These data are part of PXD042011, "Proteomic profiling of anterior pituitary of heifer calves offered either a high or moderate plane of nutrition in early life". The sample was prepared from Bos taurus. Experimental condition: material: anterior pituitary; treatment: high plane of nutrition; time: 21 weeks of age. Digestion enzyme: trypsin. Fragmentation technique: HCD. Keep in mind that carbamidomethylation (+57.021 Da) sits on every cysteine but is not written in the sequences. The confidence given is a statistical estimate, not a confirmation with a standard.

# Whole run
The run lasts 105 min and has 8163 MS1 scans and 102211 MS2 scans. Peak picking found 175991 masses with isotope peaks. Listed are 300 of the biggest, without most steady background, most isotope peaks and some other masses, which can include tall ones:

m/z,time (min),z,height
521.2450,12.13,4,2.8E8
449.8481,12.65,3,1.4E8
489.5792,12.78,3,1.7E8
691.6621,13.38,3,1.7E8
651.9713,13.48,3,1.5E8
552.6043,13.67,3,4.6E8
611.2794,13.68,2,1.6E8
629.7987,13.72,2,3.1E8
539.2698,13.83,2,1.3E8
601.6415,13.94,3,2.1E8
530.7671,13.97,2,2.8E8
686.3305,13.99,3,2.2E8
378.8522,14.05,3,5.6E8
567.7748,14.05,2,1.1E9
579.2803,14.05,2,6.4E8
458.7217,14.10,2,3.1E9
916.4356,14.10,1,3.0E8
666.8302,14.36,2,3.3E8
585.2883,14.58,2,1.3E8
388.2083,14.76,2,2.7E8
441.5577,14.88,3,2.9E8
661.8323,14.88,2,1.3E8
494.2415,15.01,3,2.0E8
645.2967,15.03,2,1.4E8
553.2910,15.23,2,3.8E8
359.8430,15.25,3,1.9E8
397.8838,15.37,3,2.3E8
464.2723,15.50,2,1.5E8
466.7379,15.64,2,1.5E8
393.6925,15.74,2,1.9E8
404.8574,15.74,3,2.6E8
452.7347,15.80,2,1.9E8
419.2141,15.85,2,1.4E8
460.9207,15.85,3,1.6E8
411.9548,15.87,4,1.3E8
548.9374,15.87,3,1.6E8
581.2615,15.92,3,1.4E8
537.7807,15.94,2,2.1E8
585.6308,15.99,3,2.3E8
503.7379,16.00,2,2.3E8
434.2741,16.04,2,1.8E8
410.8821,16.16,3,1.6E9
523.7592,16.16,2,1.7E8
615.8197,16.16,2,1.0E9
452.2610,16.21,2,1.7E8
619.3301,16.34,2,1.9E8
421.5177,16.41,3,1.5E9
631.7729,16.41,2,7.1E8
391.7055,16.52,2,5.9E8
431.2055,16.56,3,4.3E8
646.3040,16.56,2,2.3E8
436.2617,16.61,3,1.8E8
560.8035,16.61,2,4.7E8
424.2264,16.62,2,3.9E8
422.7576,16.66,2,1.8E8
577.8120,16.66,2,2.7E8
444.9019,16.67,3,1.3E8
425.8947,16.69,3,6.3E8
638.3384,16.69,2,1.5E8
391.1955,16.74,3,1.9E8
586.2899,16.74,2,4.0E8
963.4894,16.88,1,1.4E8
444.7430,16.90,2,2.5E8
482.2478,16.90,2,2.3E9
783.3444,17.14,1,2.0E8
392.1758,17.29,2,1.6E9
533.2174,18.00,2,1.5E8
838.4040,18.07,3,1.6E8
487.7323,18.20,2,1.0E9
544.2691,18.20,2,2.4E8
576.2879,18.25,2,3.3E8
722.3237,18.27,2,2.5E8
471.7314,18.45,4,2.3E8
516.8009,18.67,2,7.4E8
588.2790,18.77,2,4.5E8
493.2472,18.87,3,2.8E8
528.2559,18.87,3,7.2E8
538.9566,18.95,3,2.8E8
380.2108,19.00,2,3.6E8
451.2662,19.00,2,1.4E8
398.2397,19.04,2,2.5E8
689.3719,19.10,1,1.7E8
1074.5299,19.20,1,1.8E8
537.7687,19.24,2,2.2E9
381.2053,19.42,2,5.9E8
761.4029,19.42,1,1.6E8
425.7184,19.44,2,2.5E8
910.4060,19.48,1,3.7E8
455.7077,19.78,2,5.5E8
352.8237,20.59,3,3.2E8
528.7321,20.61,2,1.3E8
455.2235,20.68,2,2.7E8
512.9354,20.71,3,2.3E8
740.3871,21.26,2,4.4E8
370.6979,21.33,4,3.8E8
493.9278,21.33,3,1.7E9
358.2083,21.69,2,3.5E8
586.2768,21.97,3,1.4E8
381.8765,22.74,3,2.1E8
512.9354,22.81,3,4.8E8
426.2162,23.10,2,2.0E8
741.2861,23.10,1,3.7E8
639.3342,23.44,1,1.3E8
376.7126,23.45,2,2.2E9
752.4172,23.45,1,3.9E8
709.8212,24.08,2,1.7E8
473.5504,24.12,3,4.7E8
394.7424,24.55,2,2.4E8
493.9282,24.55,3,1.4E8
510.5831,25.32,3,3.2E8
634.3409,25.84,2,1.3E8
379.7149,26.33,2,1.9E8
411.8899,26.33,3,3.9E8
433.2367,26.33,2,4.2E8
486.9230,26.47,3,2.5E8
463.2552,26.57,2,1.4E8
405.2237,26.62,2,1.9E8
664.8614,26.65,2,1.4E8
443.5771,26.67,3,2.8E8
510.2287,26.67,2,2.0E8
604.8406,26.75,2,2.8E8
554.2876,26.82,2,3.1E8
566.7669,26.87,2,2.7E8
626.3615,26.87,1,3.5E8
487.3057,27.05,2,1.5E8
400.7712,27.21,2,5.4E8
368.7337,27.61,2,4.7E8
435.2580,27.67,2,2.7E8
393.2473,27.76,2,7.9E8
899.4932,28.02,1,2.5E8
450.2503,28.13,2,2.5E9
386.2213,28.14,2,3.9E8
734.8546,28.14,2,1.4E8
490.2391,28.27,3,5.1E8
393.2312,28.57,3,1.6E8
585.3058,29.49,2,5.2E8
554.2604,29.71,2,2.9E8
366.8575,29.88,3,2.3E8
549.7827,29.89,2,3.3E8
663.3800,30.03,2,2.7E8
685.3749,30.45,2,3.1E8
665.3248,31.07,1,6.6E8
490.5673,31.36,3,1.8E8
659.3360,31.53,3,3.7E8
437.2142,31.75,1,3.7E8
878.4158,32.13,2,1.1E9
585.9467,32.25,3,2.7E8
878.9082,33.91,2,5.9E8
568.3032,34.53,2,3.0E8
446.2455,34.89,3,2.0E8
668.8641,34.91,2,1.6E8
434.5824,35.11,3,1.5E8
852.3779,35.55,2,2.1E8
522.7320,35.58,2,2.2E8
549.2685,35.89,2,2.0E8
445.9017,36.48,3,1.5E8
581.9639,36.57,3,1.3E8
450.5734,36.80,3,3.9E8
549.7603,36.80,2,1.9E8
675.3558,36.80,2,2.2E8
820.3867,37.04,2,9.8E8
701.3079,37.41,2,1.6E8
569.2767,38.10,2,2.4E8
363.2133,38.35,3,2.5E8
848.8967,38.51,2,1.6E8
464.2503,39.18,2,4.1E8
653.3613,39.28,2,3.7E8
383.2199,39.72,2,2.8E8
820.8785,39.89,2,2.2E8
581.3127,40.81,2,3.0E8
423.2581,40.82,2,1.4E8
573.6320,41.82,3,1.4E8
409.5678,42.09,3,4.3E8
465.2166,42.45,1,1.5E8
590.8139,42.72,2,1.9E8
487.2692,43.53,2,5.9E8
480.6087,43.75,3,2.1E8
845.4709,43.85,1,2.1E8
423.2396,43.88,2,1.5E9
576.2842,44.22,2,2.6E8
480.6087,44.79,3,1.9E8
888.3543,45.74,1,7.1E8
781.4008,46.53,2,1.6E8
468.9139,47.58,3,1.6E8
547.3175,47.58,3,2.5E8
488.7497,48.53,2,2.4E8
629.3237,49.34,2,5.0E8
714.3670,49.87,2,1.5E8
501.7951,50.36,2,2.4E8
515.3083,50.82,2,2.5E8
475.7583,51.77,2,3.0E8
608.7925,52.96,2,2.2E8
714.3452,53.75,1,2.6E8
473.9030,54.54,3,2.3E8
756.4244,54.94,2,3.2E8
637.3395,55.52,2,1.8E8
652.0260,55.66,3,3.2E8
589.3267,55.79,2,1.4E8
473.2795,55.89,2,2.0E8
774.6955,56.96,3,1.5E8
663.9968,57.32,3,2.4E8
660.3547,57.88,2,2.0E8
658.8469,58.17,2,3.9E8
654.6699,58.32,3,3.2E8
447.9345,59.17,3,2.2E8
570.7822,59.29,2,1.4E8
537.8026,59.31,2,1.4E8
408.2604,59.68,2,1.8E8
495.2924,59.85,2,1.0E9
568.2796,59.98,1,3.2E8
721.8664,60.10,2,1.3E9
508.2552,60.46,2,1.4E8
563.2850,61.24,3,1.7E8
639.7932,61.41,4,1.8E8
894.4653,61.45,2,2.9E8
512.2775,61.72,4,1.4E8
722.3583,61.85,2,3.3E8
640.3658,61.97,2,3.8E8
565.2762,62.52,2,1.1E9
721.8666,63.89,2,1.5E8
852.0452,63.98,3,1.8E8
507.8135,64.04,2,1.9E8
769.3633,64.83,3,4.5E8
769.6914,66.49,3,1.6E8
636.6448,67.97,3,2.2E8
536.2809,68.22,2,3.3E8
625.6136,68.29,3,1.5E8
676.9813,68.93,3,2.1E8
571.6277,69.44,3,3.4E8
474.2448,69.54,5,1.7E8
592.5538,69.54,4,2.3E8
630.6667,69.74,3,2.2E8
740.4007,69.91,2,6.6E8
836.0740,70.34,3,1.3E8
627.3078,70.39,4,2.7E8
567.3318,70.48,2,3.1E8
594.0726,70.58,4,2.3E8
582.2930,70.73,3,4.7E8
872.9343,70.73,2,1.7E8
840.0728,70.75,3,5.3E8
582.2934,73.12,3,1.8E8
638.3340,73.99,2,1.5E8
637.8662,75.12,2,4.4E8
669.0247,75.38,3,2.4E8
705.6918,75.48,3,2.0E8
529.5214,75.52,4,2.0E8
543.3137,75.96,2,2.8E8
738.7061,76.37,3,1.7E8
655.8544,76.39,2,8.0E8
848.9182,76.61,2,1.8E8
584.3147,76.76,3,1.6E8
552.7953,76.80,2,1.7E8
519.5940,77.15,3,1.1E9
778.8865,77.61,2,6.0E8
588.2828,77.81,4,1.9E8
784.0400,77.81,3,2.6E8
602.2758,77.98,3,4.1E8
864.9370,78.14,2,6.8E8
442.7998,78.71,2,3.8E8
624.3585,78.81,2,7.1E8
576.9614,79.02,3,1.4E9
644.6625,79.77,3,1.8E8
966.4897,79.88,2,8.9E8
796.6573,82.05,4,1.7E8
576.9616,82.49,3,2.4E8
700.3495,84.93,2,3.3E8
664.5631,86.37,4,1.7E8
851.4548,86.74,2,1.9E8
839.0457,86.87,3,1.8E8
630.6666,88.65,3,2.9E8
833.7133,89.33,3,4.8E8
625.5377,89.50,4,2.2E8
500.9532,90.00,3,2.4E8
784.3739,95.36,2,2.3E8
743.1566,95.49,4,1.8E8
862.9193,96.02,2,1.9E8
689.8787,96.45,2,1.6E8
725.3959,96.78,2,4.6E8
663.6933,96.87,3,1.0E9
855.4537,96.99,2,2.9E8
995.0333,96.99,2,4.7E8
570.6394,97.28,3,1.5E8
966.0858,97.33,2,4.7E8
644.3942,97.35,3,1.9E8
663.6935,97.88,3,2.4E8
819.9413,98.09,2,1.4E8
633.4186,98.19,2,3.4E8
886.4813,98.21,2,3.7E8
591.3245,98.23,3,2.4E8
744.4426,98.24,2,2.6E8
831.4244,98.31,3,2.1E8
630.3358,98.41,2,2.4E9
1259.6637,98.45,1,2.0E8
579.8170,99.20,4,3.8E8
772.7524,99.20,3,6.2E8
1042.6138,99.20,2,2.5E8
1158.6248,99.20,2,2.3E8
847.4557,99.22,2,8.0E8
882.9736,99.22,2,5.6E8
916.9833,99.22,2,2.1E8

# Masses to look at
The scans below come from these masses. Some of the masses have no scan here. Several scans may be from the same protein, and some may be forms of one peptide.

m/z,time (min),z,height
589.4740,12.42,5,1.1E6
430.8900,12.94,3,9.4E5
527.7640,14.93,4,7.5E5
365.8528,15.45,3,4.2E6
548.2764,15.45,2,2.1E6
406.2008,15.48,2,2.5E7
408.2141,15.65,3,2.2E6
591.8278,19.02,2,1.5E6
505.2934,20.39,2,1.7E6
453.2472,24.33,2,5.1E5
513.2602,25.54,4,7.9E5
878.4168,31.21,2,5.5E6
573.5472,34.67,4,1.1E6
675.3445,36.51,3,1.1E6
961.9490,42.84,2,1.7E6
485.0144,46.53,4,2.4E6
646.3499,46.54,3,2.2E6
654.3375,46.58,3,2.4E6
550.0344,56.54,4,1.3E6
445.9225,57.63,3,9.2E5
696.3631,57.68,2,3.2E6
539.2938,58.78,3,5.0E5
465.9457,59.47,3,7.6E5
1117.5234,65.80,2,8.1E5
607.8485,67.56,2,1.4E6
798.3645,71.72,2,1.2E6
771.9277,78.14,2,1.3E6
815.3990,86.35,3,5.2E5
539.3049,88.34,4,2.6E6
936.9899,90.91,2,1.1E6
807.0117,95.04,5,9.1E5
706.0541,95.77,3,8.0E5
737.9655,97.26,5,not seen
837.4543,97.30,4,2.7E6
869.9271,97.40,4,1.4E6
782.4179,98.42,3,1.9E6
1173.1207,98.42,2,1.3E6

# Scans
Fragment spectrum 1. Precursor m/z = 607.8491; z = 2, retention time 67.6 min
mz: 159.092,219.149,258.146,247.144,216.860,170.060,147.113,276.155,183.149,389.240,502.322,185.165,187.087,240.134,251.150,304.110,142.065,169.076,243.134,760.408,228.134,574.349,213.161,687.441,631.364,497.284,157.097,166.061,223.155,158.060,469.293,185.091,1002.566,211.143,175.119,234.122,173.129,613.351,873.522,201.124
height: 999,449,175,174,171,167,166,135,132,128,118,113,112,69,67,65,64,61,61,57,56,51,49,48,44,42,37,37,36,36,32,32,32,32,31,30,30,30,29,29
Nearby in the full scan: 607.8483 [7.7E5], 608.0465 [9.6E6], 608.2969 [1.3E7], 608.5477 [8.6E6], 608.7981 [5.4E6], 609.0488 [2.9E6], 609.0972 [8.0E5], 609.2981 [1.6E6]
Proposed sequence: INNWIVQLSK (confident, 99%)
Source protein: Upstream stimulatory factor 1 (USF1, Q6XBT4)
Annotation:
y1	147.113
y6	687.441
y7	873.522
b2	228.134
immonium W	159.092

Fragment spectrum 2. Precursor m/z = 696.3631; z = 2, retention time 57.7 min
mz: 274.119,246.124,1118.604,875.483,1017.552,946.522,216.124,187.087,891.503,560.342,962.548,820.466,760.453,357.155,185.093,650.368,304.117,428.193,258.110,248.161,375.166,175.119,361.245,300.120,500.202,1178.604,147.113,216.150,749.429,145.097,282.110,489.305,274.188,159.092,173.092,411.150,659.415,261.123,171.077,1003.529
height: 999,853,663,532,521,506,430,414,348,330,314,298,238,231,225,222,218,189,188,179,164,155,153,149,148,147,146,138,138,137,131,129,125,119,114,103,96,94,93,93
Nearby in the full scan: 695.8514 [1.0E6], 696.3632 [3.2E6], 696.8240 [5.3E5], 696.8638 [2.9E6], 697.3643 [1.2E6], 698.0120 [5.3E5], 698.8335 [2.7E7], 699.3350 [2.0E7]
Proposed sequence: SWTAADTVAQITK (probable, 85%)
Annotation:
y1	147.113
y2	248.161
y3	361.245
y4	489.305
y5	560.342
y6	659.415
y7	760.453
y8	875.483
y9	946.522
y10	1017.552
y11	1118.604
b2	274.119
b3	375.166
b3-H2O	357.155
b4-H2O	428.193
a2	246.124
int(TA-CO)	145.097
int(TA)	173.092
int(AAD)	258.110
immonium W	159.092

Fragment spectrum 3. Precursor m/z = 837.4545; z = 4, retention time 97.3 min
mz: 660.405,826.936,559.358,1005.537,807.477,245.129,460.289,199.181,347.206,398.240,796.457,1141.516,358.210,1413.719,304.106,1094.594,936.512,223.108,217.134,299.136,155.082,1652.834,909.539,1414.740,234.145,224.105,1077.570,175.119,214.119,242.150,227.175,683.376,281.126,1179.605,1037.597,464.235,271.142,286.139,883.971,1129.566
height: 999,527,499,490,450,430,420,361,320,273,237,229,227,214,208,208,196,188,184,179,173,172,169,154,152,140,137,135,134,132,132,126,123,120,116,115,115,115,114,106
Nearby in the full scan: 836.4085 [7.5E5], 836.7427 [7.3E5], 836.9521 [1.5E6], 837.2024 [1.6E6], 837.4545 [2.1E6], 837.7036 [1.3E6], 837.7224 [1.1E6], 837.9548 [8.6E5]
Proposed sequence: LGVQLGDLLQGPGSPFLPAAPHLTEPFKTESK at M+2 (probable, 90%)
Source protein: Protein tyrosine phosphatase receptor type N2 (PTPRN2, F1MDF8)
Annotation:
y2	234.145
y4	464.235
y15^2	826.936
y18^2	1005.537
y20^2	1077.570
b4	398.240
b7	683.376
b8	796.457
b9	909.539
b10	1037.597
y4-NH3^2	224.105
int(LGD)	286.139
int(GPGS)	299.136
int(PFL)	358.210

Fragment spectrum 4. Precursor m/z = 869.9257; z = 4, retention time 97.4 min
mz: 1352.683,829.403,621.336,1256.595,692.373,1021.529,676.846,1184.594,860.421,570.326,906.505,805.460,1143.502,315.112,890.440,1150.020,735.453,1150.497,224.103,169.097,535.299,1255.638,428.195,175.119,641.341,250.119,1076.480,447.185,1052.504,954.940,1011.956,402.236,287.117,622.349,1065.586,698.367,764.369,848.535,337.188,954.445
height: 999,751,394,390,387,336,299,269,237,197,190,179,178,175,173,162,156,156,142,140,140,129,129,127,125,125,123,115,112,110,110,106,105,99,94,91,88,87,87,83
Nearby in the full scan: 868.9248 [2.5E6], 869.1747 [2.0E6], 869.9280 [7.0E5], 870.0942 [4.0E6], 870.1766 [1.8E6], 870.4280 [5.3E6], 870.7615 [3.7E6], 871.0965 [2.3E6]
Proposed sequence: TRPLPGLLGCLFEDGLCRPAETCVNDGVFGR (probable, 90%)
Source protein: Protein tyrosine phosphatase receptor type N2 (PTPRN2, F1MDF8)
Annotation:
y1	175.119
y5	535.299
y7	764.369
y17^2	954.445
y18^2	1011.956
y19^2	1076.480
y20^2	1150.020
b7	735.453
b8	848.535
b10	1065.586
y17^2 isotope	954.940

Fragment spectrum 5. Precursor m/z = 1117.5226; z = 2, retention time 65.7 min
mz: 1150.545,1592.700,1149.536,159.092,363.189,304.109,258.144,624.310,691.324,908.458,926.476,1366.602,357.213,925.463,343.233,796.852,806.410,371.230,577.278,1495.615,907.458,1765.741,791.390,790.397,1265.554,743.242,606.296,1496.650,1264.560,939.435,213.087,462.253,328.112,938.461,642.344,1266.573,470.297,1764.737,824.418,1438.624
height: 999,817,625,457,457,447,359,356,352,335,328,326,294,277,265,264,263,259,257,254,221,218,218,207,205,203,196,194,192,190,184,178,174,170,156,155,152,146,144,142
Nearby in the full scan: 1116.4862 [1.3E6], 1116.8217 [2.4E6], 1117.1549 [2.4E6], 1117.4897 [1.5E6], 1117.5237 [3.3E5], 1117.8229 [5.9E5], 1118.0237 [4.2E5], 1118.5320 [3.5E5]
Proposed sequence: LSGLVGDPGPDATDAYQELCR (probable, 90%)
Source protein: Protein tyrosine phosphatase receptor type N2 (PTPRN2, F1MDF8)
Annotation:
y4	577.278
y7	939.435
y12	1438.624
y14	1592.700
y14^2	796.852
y16	1764.737
b3	258.144
b4	371.230
b5	470.297
b7	642.344
a4	343.233
int(SGLV)	357.213
y16 isotope	1765.741

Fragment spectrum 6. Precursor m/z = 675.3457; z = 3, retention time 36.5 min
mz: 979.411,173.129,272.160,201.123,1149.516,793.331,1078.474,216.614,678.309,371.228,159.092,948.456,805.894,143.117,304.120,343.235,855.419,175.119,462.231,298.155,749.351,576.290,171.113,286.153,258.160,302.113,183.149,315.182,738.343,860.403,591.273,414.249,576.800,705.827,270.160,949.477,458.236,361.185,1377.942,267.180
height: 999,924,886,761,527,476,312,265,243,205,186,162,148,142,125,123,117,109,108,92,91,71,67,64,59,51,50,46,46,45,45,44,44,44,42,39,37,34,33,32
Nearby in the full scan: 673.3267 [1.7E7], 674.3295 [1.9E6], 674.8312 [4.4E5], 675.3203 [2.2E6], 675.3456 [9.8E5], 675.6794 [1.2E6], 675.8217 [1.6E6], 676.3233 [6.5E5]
Proposed sequence: KWVLSGSN(+0.98)GVTRPEYSSR (likely, 80%)
Source protein: Thy-1 membrane glycoprotein (THY1, F6QMY2), if the peptide is right
Annotation:
y1	175.119
y6	738.343
y10^2	576.290
y13^2	705.827
y14^2	749.351
y15^2	805.894
y16^2	855.419
y17^2	948.456
b2	315.182
b3	414.249
b2-NH3	298.155
immonium W	159.092

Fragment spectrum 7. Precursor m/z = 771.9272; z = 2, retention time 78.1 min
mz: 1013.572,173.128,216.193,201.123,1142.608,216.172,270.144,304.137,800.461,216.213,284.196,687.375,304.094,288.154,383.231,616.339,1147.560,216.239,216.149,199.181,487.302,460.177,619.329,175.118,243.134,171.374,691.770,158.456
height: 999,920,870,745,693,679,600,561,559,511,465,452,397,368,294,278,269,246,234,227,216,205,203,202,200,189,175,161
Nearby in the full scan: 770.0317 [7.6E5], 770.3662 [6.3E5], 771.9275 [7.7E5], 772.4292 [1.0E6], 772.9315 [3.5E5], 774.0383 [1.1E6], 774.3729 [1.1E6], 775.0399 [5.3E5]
Proposed sequence: SLSLEGGVLAEALQR (confident, 99%)
Source protein: Protein tyrosine phosphatase receptor type N2 (PTPRN2, F1MDF8)
Annotation:
y1	175.118
y4	487.302
y5	616.339
y6	687.375
y7	800.461
y10	1013.572
y11	1142.608
b2	201.123
b3	288.154
b3-H2O	270.144
b4-H2O	383.231
a2	173.128
int(LE)	243.134
int(VLA)	284.196

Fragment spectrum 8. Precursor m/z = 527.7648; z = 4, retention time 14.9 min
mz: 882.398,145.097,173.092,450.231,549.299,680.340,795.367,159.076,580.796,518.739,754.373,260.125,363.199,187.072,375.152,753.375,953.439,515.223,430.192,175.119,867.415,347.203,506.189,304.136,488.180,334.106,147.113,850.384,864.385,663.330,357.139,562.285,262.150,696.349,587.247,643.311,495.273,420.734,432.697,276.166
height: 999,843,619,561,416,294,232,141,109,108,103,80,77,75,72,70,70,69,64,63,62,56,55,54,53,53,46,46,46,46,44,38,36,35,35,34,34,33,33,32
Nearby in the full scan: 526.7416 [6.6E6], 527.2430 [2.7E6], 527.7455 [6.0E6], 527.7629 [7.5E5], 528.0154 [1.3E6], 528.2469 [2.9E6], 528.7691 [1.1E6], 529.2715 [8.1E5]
Proposed sequence: TTRPFRGTNEVGETSQEAK (probable, 90%)
Source protein: Bucentaur-2 (BCNT2, A0AAF7AHM4)
Annotation:
y1	147.113
y5	562.285
y6	663.330
y14^2	753.375
b10^2	580.796
Likely also present: TASDMVSTSR (2+, m/z 527.75): b2 173.092, y1 175.119, b3 260.125, y2 262.150, y3 363.199, b4 375.152, y4 450.231, b5 506.189, y5 549.299, y6 680.340, y7 795.367, y8 882.398, y9 953.439

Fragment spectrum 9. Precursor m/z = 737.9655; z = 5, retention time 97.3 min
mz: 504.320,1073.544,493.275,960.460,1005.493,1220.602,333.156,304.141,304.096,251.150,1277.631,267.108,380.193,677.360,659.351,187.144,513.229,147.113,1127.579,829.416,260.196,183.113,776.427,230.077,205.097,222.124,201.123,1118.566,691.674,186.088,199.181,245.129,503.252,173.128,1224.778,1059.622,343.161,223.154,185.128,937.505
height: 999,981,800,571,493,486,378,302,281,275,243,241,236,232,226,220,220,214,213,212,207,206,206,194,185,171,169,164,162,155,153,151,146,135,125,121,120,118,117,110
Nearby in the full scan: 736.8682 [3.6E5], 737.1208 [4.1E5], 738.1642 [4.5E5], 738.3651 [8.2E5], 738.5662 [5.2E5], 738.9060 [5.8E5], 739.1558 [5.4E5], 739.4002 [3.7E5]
Proposed sequence: HELLPSVNDIIAVGPEHFYATNDHYFSDPFLK (probable, 90%)
Source protein: Serum paraoxonase/arylesterase 2 (PON2, Q58DS7)
Annotation:
y1	147.113
y2	260.196
y4	504.320
b2	267.108
b3	380.193
b4	493.275
b6	677.360
b7	776.427
b9	1005.493
b9^2	503.252
b6-H2O	659.351
int(NDI)	343.161
int(PSVND)	513.229

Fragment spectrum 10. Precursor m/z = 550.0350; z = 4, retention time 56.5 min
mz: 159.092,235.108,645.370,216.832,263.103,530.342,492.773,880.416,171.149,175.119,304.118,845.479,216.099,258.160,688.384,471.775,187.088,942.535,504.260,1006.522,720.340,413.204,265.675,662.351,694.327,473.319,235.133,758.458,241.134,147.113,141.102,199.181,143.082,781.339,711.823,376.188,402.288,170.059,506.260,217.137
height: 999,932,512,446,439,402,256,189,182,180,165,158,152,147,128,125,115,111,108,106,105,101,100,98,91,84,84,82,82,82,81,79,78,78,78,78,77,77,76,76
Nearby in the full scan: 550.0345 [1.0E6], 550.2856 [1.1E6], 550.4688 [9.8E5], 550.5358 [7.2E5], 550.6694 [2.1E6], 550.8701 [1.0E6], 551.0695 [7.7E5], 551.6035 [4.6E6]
Proposed sequence: DFIWGHREDVPSLDGAVRK (confident, 99%)
Source protein: GDP-fucose protein O-fucosyltransferase 2 (pofut2, Q7YRE5)
Annotation:
y1	147.113
y3	402.288
y4	473.319
y5	530.342
y5^2	265.675
y6	645.370
y7	758.458
y8	845.479
y9	942.535
y9^2	471.775
b2	263.103
b3	376.188
b12^2	720.340
b12-NH3^2	711.823
a2	235.108
int(PSLD)	413.204
int(FIWG)	504.260
immonium W	159.092

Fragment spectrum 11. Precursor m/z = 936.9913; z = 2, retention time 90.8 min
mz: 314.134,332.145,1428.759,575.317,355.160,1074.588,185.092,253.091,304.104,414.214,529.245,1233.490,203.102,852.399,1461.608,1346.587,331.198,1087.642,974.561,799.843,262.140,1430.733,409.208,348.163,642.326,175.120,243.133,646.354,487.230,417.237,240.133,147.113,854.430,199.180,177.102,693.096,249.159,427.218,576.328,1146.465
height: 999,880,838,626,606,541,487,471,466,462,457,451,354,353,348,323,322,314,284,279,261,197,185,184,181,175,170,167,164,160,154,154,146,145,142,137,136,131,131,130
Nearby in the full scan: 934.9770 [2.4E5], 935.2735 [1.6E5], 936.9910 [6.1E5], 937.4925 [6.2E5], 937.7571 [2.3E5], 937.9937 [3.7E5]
Proposed sequence: TTELPAADPFALAPFPSK (probable, 90%)
Source protein: AP2-associated protein kinase 1 (AAK1, H2XJE8)
Annotation:
y1	147.113
y3	331.198
y5	575.317
y6	646.354
y10	1074.588
y14	1428.759
b2	203.102
b3	332.145
b2-H2O	185.092
b3-H2O	314.134
b4-H2O	427.218
int(PAA)	240.133
int(EL)	243.133
int(PAAD)	355.160

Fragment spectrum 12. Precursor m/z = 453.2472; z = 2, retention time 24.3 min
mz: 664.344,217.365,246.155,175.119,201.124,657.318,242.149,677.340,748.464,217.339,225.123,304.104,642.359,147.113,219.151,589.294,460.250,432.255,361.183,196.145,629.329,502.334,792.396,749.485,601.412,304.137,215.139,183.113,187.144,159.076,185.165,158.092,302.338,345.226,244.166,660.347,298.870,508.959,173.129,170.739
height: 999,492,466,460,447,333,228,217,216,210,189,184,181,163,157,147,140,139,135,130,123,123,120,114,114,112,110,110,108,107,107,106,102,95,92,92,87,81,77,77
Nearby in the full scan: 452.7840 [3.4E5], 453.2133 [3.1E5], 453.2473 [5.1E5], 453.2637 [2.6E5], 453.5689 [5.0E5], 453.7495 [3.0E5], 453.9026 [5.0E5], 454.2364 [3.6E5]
Proposed sequence: LQTMSGLR (confident, 98%)
Source protein: Protein tyrosine phosphatase receptor type N2 (PTPRN2, F1MDF8)
Annotation:
y1	175.119
y3	345.226
y4	432.255
y6	664.344
y7	792.396
b2	242.149
y1-NH3	158.092
b2-NH3	225.123
Likely also present: IREEEIEVDAR (3+, m/z 453.57): y2 246.155, y3 361.183, y4 460.250, y5 589.294, b5 657.318

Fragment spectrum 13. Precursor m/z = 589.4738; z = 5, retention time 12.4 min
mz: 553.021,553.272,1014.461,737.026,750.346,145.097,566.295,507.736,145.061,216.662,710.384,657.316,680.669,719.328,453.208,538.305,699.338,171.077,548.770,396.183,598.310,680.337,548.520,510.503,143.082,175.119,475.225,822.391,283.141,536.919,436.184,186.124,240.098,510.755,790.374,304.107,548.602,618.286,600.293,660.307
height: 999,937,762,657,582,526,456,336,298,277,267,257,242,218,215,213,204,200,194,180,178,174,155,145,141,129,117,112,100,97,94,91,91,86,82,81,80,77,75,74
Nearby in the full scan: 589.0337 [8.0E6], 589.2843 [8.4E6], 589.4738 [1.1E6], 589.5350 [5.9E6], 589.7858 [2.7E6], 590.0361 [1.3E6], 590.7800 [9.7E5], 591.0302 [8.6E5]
Proposed sequence: QGRPGMSPEHEPPRSEGGQHATGEEQR at M+2 (possible, 60%)
Source protein: Bucentaur-2 (BCNT2, A0AAF7AHM4), if the peptide is right
Annotation:
y1	175.119
y5	618.286
y6	719.328
y7	790.374
b15^2	822.391
b15^3	548.602

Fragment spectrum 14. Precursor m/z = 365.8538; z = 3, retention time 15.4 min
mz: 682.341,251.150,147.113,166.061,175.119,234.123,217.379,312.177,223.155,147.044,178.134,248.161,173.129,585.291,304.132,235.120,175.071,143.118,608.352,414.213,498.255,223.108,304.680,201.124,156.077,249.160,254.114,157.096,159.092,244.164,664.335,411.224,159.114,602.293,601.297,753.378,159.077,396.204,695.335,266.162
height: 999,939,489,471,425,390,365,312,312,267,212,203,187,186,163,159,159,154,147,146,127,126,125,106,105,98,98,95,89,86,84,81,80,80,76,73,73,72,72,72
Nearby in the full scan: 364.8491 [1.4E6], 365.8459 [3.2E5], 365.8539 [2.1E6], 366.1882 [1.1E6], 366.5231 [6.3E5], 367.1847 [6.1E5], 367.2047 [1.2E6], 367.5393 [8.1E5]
Proposed sequence: YLHPSSYTK (confident, 99%)
Source protein: Cullin-2 (CUL2, Q08DE9)
Annotation:
y1	147.113
y2	248.161
y3	411.224
y4	498.255
y5	585.291
y6	682.341
b3	414.213
y6-H2O	664.335
b3-H2O	396.204
a2	249.160

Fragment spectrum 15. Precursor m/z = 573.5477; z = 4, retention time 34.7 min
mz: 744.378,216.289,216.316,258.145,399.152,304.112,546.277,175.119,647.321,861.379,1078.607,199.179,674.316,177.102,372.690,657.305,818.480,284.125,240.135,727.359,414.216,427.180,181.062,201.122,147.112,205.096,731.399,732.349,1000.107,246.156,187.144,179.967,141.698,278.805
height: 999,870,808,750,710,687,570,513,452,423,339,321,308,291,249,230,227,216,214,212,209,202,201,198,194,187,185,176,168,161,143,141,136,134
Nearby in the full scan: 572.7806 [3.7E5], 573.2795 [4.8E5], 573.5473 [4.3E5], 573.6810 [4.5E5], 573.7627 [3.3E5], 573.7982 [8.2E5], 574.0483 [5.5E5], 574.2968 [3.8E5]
Proposed sequence: YLHVRPQALPGEDAPTYHAR (probable, 90%)
Source protein: E3 ubiquitin-protein ligase RNF31 (RNF31, E1BMK3)
Annotation:
y1	175.119
y2	246.156
y4	546.277
y5	647.321
y6	744.378
y6^2	372.690
b3	414.216
b9	1078.607
y6-NH3	727.359
int(PGE)	284.125
int(PGED)	399.152

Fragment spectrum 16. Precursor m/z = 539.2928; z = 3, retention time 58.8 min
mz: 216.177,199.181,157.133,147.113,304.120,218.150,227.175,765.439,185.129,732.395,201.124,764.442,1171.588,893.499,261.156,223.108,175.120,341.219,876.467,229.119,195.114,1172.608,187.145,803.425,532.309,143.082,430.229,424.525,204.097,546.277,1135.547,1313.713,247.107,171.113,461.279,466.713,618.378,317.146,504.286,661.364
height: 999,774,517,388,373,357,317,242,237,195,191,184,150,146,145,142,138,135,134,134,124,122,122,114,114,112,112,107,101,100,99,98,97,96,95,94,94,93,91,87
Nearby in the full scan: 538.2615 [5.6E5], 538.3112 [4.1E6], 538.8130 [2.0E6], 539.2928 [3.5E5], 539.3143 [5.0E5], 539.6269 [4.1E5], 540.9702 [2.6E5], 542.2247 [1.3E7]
Proposed sequence: STQLLQAAAAEASLNK (confident, 99%)
Source protein: AP2-associated protein kinase 1 (AAK1, H2XJE8)
Annotation:
y1	147.113
y2	261.156
y4	461.279
y5	532.309
y7	732.395
y8	803.425
b3	317.146
b4	430.229

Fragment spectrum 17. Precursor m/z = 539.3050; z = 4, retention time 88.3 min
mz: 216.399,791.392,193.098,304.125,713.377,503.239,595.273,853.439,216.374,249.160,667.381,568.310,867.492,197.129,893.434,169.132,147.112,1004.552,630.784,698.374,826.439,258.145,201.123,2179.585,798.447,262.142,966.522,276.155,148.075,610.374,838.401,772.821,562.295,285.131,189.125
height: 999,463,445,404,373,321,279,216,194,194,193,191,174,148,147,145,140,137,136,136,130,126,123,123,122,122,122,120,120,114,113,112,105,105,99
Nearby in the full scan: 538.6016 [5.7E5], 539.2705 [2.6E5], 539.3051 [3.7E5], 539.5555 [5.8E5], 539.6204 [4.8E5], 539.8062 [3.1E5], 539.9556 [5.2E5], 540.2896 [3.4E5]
Proposed sequence: KYIYVADILAHEIHVLEK (probable, 90%)
Source protein: Serum paraoxonase/arylesterase 2 (PON2, Q58DS7)
Annotation:
y1	147.112
y2	276.155
y7	867.492
y8	1004.552
b4	568.310
b5	667.381
b7	853.439
b8	966.522
y2-H2O	258.145
Likely also present: HFFAPLLPVGFEDK (3+, m/z 539.62): b2 285.131, b4 503.239, y5 595.273, b6 713.377, y7 791.392

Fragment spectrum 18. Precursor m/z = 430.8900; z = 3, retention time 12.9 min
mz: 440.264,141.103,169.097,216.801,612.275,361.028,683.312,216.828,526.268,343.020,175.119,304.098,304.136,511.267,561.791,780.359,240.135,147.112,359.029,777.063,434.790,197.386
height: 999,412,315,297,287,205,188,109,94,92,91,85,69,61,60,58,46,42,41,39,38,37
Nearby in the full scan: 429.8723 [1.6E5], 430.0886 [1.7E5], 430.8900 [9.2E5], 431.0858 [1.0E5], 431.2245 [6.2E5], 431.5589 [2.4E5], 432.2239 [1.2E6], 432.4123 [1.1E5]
Proposed sequence: APAPARDGDPAPR (probable, 90%)
Source protein: Protein tyrosine phosphatase receptor type N2 (PTPRN2, F1MDF8)
Annotation:
y1	175.119
y4	440.264
y10^2	526.268
y11^2	561.791
b2	169.097
b3	240.135
a2	141.103
int(PARDGD)	612.275

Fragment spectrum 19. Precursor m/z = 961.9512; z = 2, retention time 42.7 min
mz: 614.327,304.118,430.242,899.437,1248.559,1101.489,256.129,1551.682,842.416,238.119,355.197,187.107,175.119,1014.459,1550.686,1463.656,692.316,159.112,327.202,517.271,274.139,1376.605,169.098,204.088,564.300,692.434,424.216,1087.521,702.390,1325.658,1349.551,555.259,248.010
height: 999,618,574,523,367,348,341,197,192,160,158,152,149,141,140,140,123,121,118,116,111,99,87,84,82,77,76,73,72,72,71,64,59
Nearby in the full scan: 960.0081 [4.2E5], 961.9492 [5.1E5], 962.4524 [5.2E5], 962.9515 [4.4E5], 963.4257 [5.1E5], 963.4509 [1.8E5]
Proposed sequence: VSSVSSQFSDGPMPSPSAR (confident, 99%)
Source protein: Protein tyrosine phosphatase receptor type N2 (PTPRN2, F1MDF8)
Annotation:
y1	175.119
y4	430.242
y5	517.271
y6	614.327
y8	842.416
y9	899.437
y10	1014.459
y11	1101.489
y12	1248.559
y13	1376.605
y14	1463.656
y15	1550.686
b2	187.107
b3	274.139
b2-H2O	169.098
b3-H2O	256.129
b4-H2O	355.197
a2	159.112
y15 isotope	1551.682

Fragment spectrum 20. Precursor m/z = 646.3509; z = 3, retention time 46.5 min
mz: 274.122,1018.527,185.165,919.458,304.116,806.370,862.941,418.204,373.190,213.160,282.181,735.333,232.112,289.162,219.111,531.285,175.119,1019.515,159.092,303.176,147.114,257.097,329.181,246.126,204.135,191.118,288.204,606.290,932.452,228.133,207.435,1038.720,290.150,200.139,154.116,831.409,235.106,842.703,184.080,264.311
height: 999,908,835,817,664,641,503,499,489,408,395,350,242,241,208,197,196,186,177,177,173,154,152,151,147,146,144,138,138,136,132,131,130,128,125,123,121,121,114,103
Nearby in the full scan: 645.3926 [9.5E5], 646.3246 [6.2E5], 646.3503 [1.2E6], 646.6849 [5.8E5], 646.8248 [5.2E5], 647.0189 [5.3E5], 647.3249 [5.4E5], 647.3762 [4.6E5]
Proposed sequence: LVLIRHGESTWNLENR (probable, 90%)
Source protein: Phosphoglycerate mutase 1 (PGAM1, Q3SZ62)
Annotation:
y1	175.119
y2	289.162
y3	418.204
y4	531.285
y6	831.409
y7	932.452
y14^2	862.941
b2	213.160
a2	185.165
immonium W	159.092
Likely also present: LCVIAECGELK (2+, m/z 646.32): y1 147.114, b2 274.122, b3 373.190, y5 606.290, y6 735.333, y7 806.370, y8 919.458, y9 1018.527

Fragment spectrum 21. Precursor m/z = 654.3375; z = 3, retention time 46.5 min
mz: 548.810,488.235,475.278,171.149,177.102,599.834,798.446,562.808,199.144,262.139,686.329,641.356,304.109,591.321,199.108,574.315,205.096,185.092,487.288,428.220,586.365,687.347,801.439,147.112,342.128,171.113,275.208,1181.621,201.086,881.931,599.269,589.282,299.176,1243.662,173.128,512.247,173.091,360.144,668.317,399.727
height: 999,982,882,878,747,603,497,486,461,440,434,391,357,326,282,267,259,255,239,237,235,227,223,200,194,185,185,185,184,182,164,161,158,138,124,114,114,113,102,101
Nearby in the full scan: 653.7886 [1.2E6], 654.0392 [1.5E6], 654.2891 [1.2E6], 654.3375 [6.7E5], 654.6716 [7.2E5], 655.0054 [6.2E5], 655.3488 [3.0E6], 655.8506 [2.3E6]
Proposed sequence: VVAEGFDSANGINISPDKK (probable, 90%)
Source protein: Serum paraoxonase/arylesterase 2 (PON2, Q58DS7)
Annotation:
y1	147.112
y2	275.208
y4	487.288
y5	574.315
y7	801.439
y12	1243.662
y17^2	881.931
b2	199.144
a2	171.149

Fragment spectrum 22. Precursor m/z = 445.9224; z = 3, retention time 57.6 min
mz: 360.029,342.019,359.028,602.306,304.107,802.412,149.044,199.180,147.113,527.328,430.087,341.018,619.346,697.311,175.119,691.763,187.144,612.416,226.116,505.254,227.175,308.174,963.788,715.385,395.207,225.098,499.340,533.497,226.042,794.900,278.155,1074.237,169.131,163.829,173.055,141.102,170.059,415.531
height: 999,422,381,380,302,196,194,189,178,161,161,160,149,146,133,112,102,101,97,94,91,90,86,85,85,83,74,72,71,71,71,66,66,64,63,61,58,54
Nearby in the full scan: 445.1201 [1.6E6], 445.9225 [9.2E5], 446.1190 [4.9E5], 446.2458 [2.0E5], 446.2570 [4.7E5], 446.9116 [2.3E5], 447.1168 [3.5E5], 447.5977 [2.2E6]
Proposed sequence: LLAVHSLPSWGR (confident, 99%)
Source protein: E3 ubiquitin-protein ligase RNF31 (RNF31, E1BMK3)
Annotation:
y1	175.119
y4	505.254
y5	602.306
y6	715.385
y7	802.412
b2	227.175
a2	199.180

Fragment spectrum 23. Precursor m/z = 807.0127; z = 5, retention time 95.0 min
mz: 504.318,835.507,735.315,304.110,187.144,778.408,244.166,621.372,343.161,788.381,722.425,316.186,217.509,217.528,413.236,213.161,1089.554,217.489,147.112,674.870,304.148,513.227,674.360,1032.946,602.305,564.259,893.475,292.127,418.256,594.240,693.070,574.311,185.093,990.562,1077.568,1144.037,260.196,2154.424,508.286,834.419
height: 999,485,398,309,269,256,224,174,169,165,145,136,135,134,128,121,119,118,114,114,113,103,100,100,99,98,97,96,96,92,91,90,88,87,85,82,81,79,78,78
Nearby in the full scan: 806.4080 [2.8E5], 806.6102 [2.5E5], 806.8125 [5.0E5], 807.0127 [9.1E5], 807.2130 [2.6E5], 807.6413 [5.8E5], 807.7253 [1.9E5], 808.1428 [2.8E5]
Proposed sequence: TIKHELLPSVNDIIAVGPEHFYATNDHYFSDPFLK at M+3 (possible, 60%)
Source protein: Serum paraoxonase/arylesterase 2 (PON2, Q58DS7), if the peptide is right
Annotation:
y1	147.112
y2	260.196
y4	504.318
b6	722.425
b7	835.507
b7^2	418.256
b12^2	674.360
a2	187.144
int(NDI)	343.161
int(IKHE)	508.286
int(PSVND)	513.227

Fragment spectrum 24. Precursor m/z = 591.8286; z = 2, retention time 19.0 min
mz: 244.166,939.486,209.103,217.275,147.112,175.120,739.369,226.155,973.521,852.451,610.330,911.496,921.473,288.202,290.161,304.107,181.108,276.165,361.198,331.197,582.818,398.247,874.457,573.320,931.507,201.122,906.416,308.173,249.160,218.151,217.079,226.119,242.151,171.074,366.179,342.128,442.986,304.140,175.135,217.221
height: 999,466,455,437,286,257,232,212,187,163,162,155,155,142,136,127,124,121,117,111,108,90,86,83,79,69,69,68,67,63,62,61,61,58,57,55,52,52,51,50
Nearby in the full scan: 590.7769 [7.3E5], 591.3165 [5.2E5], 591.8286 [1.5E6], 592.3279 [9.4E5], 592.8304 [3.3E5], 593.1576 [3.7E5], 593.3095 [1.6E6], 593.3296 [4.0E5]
Proposed sequence: RLQPDELSPK (confident, 99%)
Source protein: Protein tyrosine phosphatase receptor type N2 (PTPRN2, F1MDF8)
Annotation:
y1	147.112
y2	244.166
y3	331.197
y5	573.320
b3	398.247
b5	610.330
b6	739.369
b7	852.451
b8	939.486
y2-H2O	226.155
b8-H2O	921.473
a8	911.496
p-H2O^2	582.818
int(LS)	201.122
int(QP)	226.119
int(LQ)	242.151
int(PDE)	342.128

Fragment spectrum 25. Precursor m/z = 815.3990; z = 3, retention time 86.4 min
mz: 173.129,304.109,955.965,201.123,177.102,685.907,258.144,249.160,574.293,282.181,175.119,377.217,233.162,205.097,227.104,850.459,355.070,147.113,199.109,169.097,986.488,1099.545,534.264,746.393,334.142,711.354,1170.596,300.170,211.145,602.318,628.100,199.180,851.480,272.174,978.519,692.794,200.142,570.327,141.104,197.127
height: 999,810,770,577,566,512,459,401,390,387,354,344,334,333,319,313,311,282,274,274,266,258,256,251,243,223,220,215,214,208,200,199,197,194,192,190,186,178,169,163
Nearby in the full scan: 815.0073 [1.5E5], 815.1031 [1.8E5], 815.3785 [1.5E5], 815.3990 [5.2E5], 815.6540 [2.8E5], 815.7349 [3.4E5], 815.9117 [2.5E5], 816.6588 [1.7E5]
Proposed sequence: SLGFEPEEGSLQALFQHGGDVAR (probable, 90%)
Source protein: E3 ubiquitin-protein ligase RNF31 (RNF31, E1BMK3)
Annotation:
y1	175.119
y6	574.293
y7	711.354
y9	986.488
y10	1099.545
y11	1170.596
y18^2	955.965
b2	201.123
b3	258.144
b5	534.264
a2	173.129
int(GFE)	334.142

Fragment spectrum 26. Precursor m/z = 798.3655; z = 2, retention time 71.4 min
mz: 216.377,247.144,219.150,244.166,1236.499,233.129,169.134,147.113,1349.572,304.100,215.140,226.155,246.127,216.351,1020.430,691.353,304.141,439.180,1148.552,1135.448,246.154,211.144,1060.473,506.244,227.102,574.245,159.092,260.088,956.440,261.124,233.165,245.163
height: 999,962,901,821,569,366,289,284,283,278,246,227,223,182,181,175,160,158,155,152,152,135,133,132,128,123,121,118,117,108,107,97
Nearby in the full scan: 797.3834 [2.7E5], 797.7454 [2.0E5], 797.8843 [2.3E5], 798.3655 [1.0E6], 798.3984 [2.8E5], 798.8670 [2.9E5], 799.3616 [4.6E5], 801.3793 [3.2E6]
Proposed sequence: VFITDDFHDMMPK (confident, 99%)
Source protein: Endoplasmin (HSP90B1, Q95M18)
Annotation:
y1	147.113
y2	244.166
y4	506.244
y8	1020.430
y9	1135.448
y10	1236.499
y11	1349.572
b2	247.144
y2-H2O	226.155
a2	219.150
int(IT)	215.140

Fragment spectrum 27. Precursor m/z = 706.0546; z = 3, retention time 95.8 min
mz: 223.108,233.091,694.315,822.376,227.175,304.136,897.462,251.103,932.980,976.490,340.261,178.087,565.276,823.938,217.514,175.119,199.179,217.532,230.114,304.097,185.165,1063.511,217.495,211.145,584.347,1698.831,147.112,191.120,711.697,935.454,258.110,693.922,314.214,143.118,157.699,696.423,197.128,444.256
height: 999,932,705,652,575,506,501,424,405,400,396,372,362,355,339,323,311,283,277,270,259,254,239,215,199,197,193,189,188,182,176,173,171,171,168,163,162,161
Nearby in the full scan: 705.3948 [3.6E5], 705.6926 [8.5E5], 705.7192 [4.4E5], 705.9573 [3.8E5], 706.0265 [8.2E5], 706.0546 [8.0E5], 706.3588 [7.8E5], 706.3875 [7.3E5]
Proposed sequence: LLLLQTQLEQLQEENFR at M+1 (confident, 99%)
Source protein: Hook microtubule tethering protein 2 (HOOK2, A0AAA9SN40)
Annotation:
y1	175.119
y4	565.276
y5	694.315
y6	822.376
y7	935.454
y8	1063.511
b2	227.175
b3	340.261
a2	199.179

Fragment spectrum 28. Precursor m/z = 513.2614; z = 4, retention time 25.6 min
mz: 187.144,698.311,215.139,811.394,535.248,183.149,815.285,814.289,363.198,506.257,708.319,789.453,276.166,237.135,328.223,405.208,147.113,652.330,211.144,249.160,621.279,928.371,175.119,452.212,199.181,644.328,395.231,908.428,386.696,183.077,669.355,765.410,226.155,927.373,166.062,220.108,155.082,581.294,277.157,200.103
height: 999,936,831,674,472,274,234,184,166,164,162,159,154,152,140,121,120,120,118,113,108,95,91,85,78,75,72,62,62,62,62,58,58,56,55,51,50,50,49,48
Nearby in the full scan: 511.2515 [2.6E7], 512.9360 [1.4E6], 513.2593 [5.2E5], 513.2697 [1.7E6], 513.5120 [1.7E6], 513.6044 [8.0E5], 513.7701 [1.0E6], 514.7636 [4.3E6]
Proposed sequence: QDGPVPKPHSVSLSDTETR (probable, 90%)
Source protein: Vesicle-associated membrane protein-associated protein A (VAPA, Q0VCY1)
Annotation:
y1	175.119
y2	276.166
y3	405.208
y4	506.257
y5	621.279
y6	708.319
y8	908.428

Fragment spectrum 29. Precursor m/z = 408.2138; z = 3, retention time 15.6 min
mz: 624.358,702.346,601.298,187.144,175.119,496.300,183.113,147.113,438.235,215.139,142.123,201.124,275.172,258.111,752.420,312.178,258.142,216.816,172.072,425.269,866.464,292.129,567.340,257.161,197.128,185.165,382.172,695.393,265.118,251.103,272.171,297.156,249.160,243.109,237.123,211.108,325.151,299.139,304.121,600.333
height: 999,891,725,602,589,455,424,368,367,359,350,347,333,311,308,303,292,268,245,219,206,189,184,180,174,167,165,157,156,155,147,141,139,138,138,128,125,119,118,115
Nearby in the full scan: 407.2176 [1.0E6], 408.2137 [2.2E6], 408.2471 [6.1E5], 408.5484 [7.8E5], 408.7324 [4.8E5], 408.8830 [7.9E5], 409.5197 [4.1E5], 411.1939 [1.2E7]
Proposed sequence: GAEVNGAGAALHR (confident, 99%)
Source protein: Protein tyrosine phosphatase receptor type N2 (PTPRN2, F1MDF8)
Annotation:
y1	175.119
y2	312.178
y3	425.269
y4	496.300
y5	567.340
y6	624.358
y7	695.393
y8	752.420
y9	866.464
b3	258.111
int(NGA)	243.109

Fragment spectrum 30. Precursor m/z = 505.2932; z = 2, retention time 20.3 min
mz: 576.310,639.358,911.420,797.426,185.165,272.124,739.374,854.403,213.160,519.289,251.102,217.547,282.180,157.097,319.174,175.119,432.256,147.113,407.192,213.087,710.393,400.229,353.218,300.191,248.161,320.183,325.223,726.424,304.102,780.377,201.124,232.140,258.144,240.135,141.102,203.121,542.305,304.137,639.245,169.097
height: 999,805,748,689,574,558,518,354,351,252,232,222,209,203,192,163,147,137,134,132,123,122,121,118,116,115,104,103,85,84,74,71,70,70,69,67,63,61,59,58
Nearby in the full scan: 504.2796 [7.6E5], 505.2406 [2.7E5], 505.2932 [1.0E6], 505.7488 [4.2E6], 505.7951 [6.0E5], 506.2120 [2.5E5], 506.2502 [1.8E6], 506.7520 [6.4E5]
Proposed sequence: VLSAPAAPQR (confident, 99%)
Source protein: Protein tyrosine phosphatase receptor type N2 (PTPRN2, F1MDF8)
Annotation:
y1	175.119
y3	400.229
y5	542.305
y6	639.358
y6^2	320.183
y7	710.393
y8	797.426
b2	213.160
b3	300.191
b3-H2O	282.180
b4-H2O	353.218
a2	185.165
int(APA)	240.135
Likely also present: VGDYGSLSGR (2+, m/z 505.75): b2 157.097, y2 232.140, b3 272.124, y3 319.174, y4 432.256, y5 519.289, y6 576.310, y7 739.374, y8 854.403, y9 911.420

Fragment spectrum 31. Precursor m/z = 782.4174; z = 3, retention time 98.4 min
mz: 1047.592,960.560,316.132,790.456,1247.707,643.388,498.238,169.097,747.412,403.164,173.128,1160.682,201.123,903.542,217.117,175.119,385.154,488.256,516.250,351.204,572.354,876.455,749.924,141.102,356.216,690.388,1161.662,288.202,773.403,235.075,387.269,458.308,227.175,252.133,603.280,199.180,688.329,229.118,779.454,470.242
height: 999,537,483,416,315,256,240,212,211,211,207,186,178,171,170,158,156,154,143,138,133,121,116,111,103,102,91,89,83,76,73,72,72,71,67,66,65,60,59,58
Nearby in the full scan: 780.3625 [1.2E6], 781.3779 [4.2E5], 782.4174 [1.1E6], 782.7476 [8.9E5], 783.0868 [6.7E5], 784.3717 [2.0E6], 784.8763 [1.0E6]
Proposed sequence: LLEVPAGVFTDVEVEGPAVTFR (probable, 90%)
Source protein: Protein tyrosine phosphatase receptor type N2 (PTPRN2, F1MDF8)
Annotation:
y1	175.119
y6	690.388
y7	747.412
y8	876.455
b2	227.175
b3	356.216
a2	199.180

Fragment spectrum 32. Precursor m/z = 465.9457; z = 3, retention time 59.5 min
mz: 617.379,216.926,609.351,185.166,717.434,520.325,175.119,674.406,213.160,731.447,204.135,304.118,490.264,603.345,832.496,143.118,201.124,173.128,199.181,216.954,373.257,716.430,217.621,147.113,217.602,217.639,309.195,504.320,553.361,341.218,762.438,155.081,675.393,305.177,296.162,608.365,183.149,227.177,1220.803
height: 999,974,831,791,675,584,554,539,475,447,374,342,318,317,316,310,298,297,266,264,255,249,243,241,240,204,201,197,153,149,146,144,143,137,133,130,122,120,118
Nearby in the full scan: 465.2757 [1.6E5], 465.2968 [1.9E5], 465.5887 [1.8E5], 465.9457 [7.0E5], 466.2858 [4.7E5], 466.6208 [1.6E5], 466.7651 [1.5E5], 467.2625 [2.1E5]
Proposed sequence: QRPLNLGPFVVR (confident, 99%)
Source protein: Large ribosomal subunit protein uL1m (MRPL1, A6QPQ5)
Annotation:
y1	175.119
y3	373.257
y4	520.325
y5	617.379
y5^2	309.195
y6	674.406
b5	609.351
b5^2	305.177
b7-NH3	762.438
int(LNL)	341.218

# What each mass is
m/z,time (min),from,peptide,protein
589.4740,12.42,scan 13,QGRPGMSPEHEPPRSEGGQHATGEEQR at M+2 (uncertain),"BCNT2, if the peptide is right"
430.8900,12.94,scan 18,APAPARDGDPAPR,PTPRN2
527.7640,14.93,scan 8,TTRPFRGTNEVGETSQEAK,BCNT2
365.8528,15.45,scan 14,YLHPSSYTK,CUL2
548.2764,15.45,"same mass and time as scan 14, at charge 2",YLHPSSYTK,CUL2
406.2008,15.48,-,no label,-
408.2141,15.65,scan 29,GAEVNGAGAALHR,PTPRN2
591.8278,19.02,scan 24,RLQPDELSPK,PTPRN2
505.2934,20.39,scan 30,VLSAPAAPQR,PTPRN2
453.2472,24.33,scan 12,LQTMSGLR,PTPRN2
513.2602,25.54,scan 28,QDGPVPKPHSVSLSDTETR,VAPA
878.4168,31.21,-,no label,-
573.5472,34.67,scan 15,YLHVRPQALPGEDAPTYHAR,RNF31
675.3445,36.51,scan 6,KWVLSGSN(+0.98)GVTRPEYSSR (uncertain),"THY1, if the peptide is right"
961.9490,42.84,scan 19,VSSVSSQFSDGPMPSPSAR,PTPRN2
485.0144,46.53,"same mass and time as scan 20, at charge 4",LVLIRHGESTWNLENR,PGAM1
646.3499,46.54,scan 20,LVLIRHGESTWNLENR,PGAM1
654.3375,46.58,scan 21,VVAEGFDSANGINISPDKK,PON2
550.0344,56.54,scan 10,DFIWGHREDVPSLDGAVRK,pofut2
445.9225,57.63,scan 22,LLAVHSLPSWGR,RNF31
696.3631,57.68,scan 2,SWTAADTVAQITK,-
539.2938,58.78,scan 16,STQLLQAAAAEASLNK,AAK1
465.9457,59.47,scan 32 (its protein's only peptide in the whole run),QRPLNLGPFVVR,MRPL1 (rests on one peptide)
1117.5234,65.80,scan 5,LSGLVGDPGPDATDAYQELCR,PTPRN2
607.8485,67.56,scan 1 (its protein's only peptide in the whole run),INNWIVQLSK,USF1 (rests on one peptide)
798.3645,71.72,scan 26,VFITDDFHDMMPK,HSP90B1
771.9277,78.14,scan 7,SLSLEGGVLAEALQR,PTPRN2
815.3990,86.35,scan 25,SLGFEPEEGSLQALFQHGGDVAR,RNF31
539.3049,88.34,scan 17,KYIYVADILAHEIHVLEK,PON2
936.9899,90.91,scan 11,TTELPAADPFALAPFPSK,AAK1
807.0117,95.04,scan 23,TIKHELLPSVNDIIAVGPEHFYATNDHYFSDPFLK at M+3 (uncertain),"PON2, if the peptide is right"
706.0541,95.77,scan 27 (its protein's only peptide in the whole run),LLLLQTQLEQLQEENFR at M+1,HOOK2 (rests on one peptide)
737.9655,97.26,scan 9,HELLPSVNDIIAVGPEHFYATNDHYFSDPFLK,PON2
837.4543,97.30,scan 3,LGVQLGDLLQGPGSPFLPAAPHLTEPFKTESK at M+2,PTPRN2
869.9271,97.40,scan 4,TRPLPGLLGCLFEDGLCRPAETCVNDGVFGR,PTPRN2
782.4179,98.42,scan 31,LLEVPAGVFTDVEVEGPAVTFR,PTPRN2
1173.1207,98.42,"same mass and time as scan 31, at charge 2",LLEVPAGVFTDVEVEGPAVTFR,PTPRN2

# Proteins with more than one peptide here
- Scans 3, 4, 5, 7, 12, 18, 19, 24, 29, 30 and 31: 11 peptides of Protein tyrosine phosphatase receptor type N2 (PTPRN2, F1MDF8). These scans cover residues 29-59, 137-151, 220-229, 251-263, 275-284, 355-367, 389-420, 519-540, 564-571, 634-654 and 673-691 of its 998 residues.
- Scans 9, 17 and 21: 3 peptides of Serum paraoxonase/arylesterase 2 (PON2, Q58DS7). These scans cover residues 160-191 and 214-249 of its 354 residues. Scan 23 may belong here too.
- Scans 11 and 16: 2 peptides of AP2-associated protein kinase 1 (AAK1, H2XJE8). These scans cover residues 648-663 and 1203-1220 of its 1226 residues.
- Scans 15, 22 and 25: 3 peptides of E3 ubiquitin-protein ligase RNF31 (RNF31, E1BMK3). These scans cover residues 583-605, 645-656 and 1031-1050 of its 1069 residues.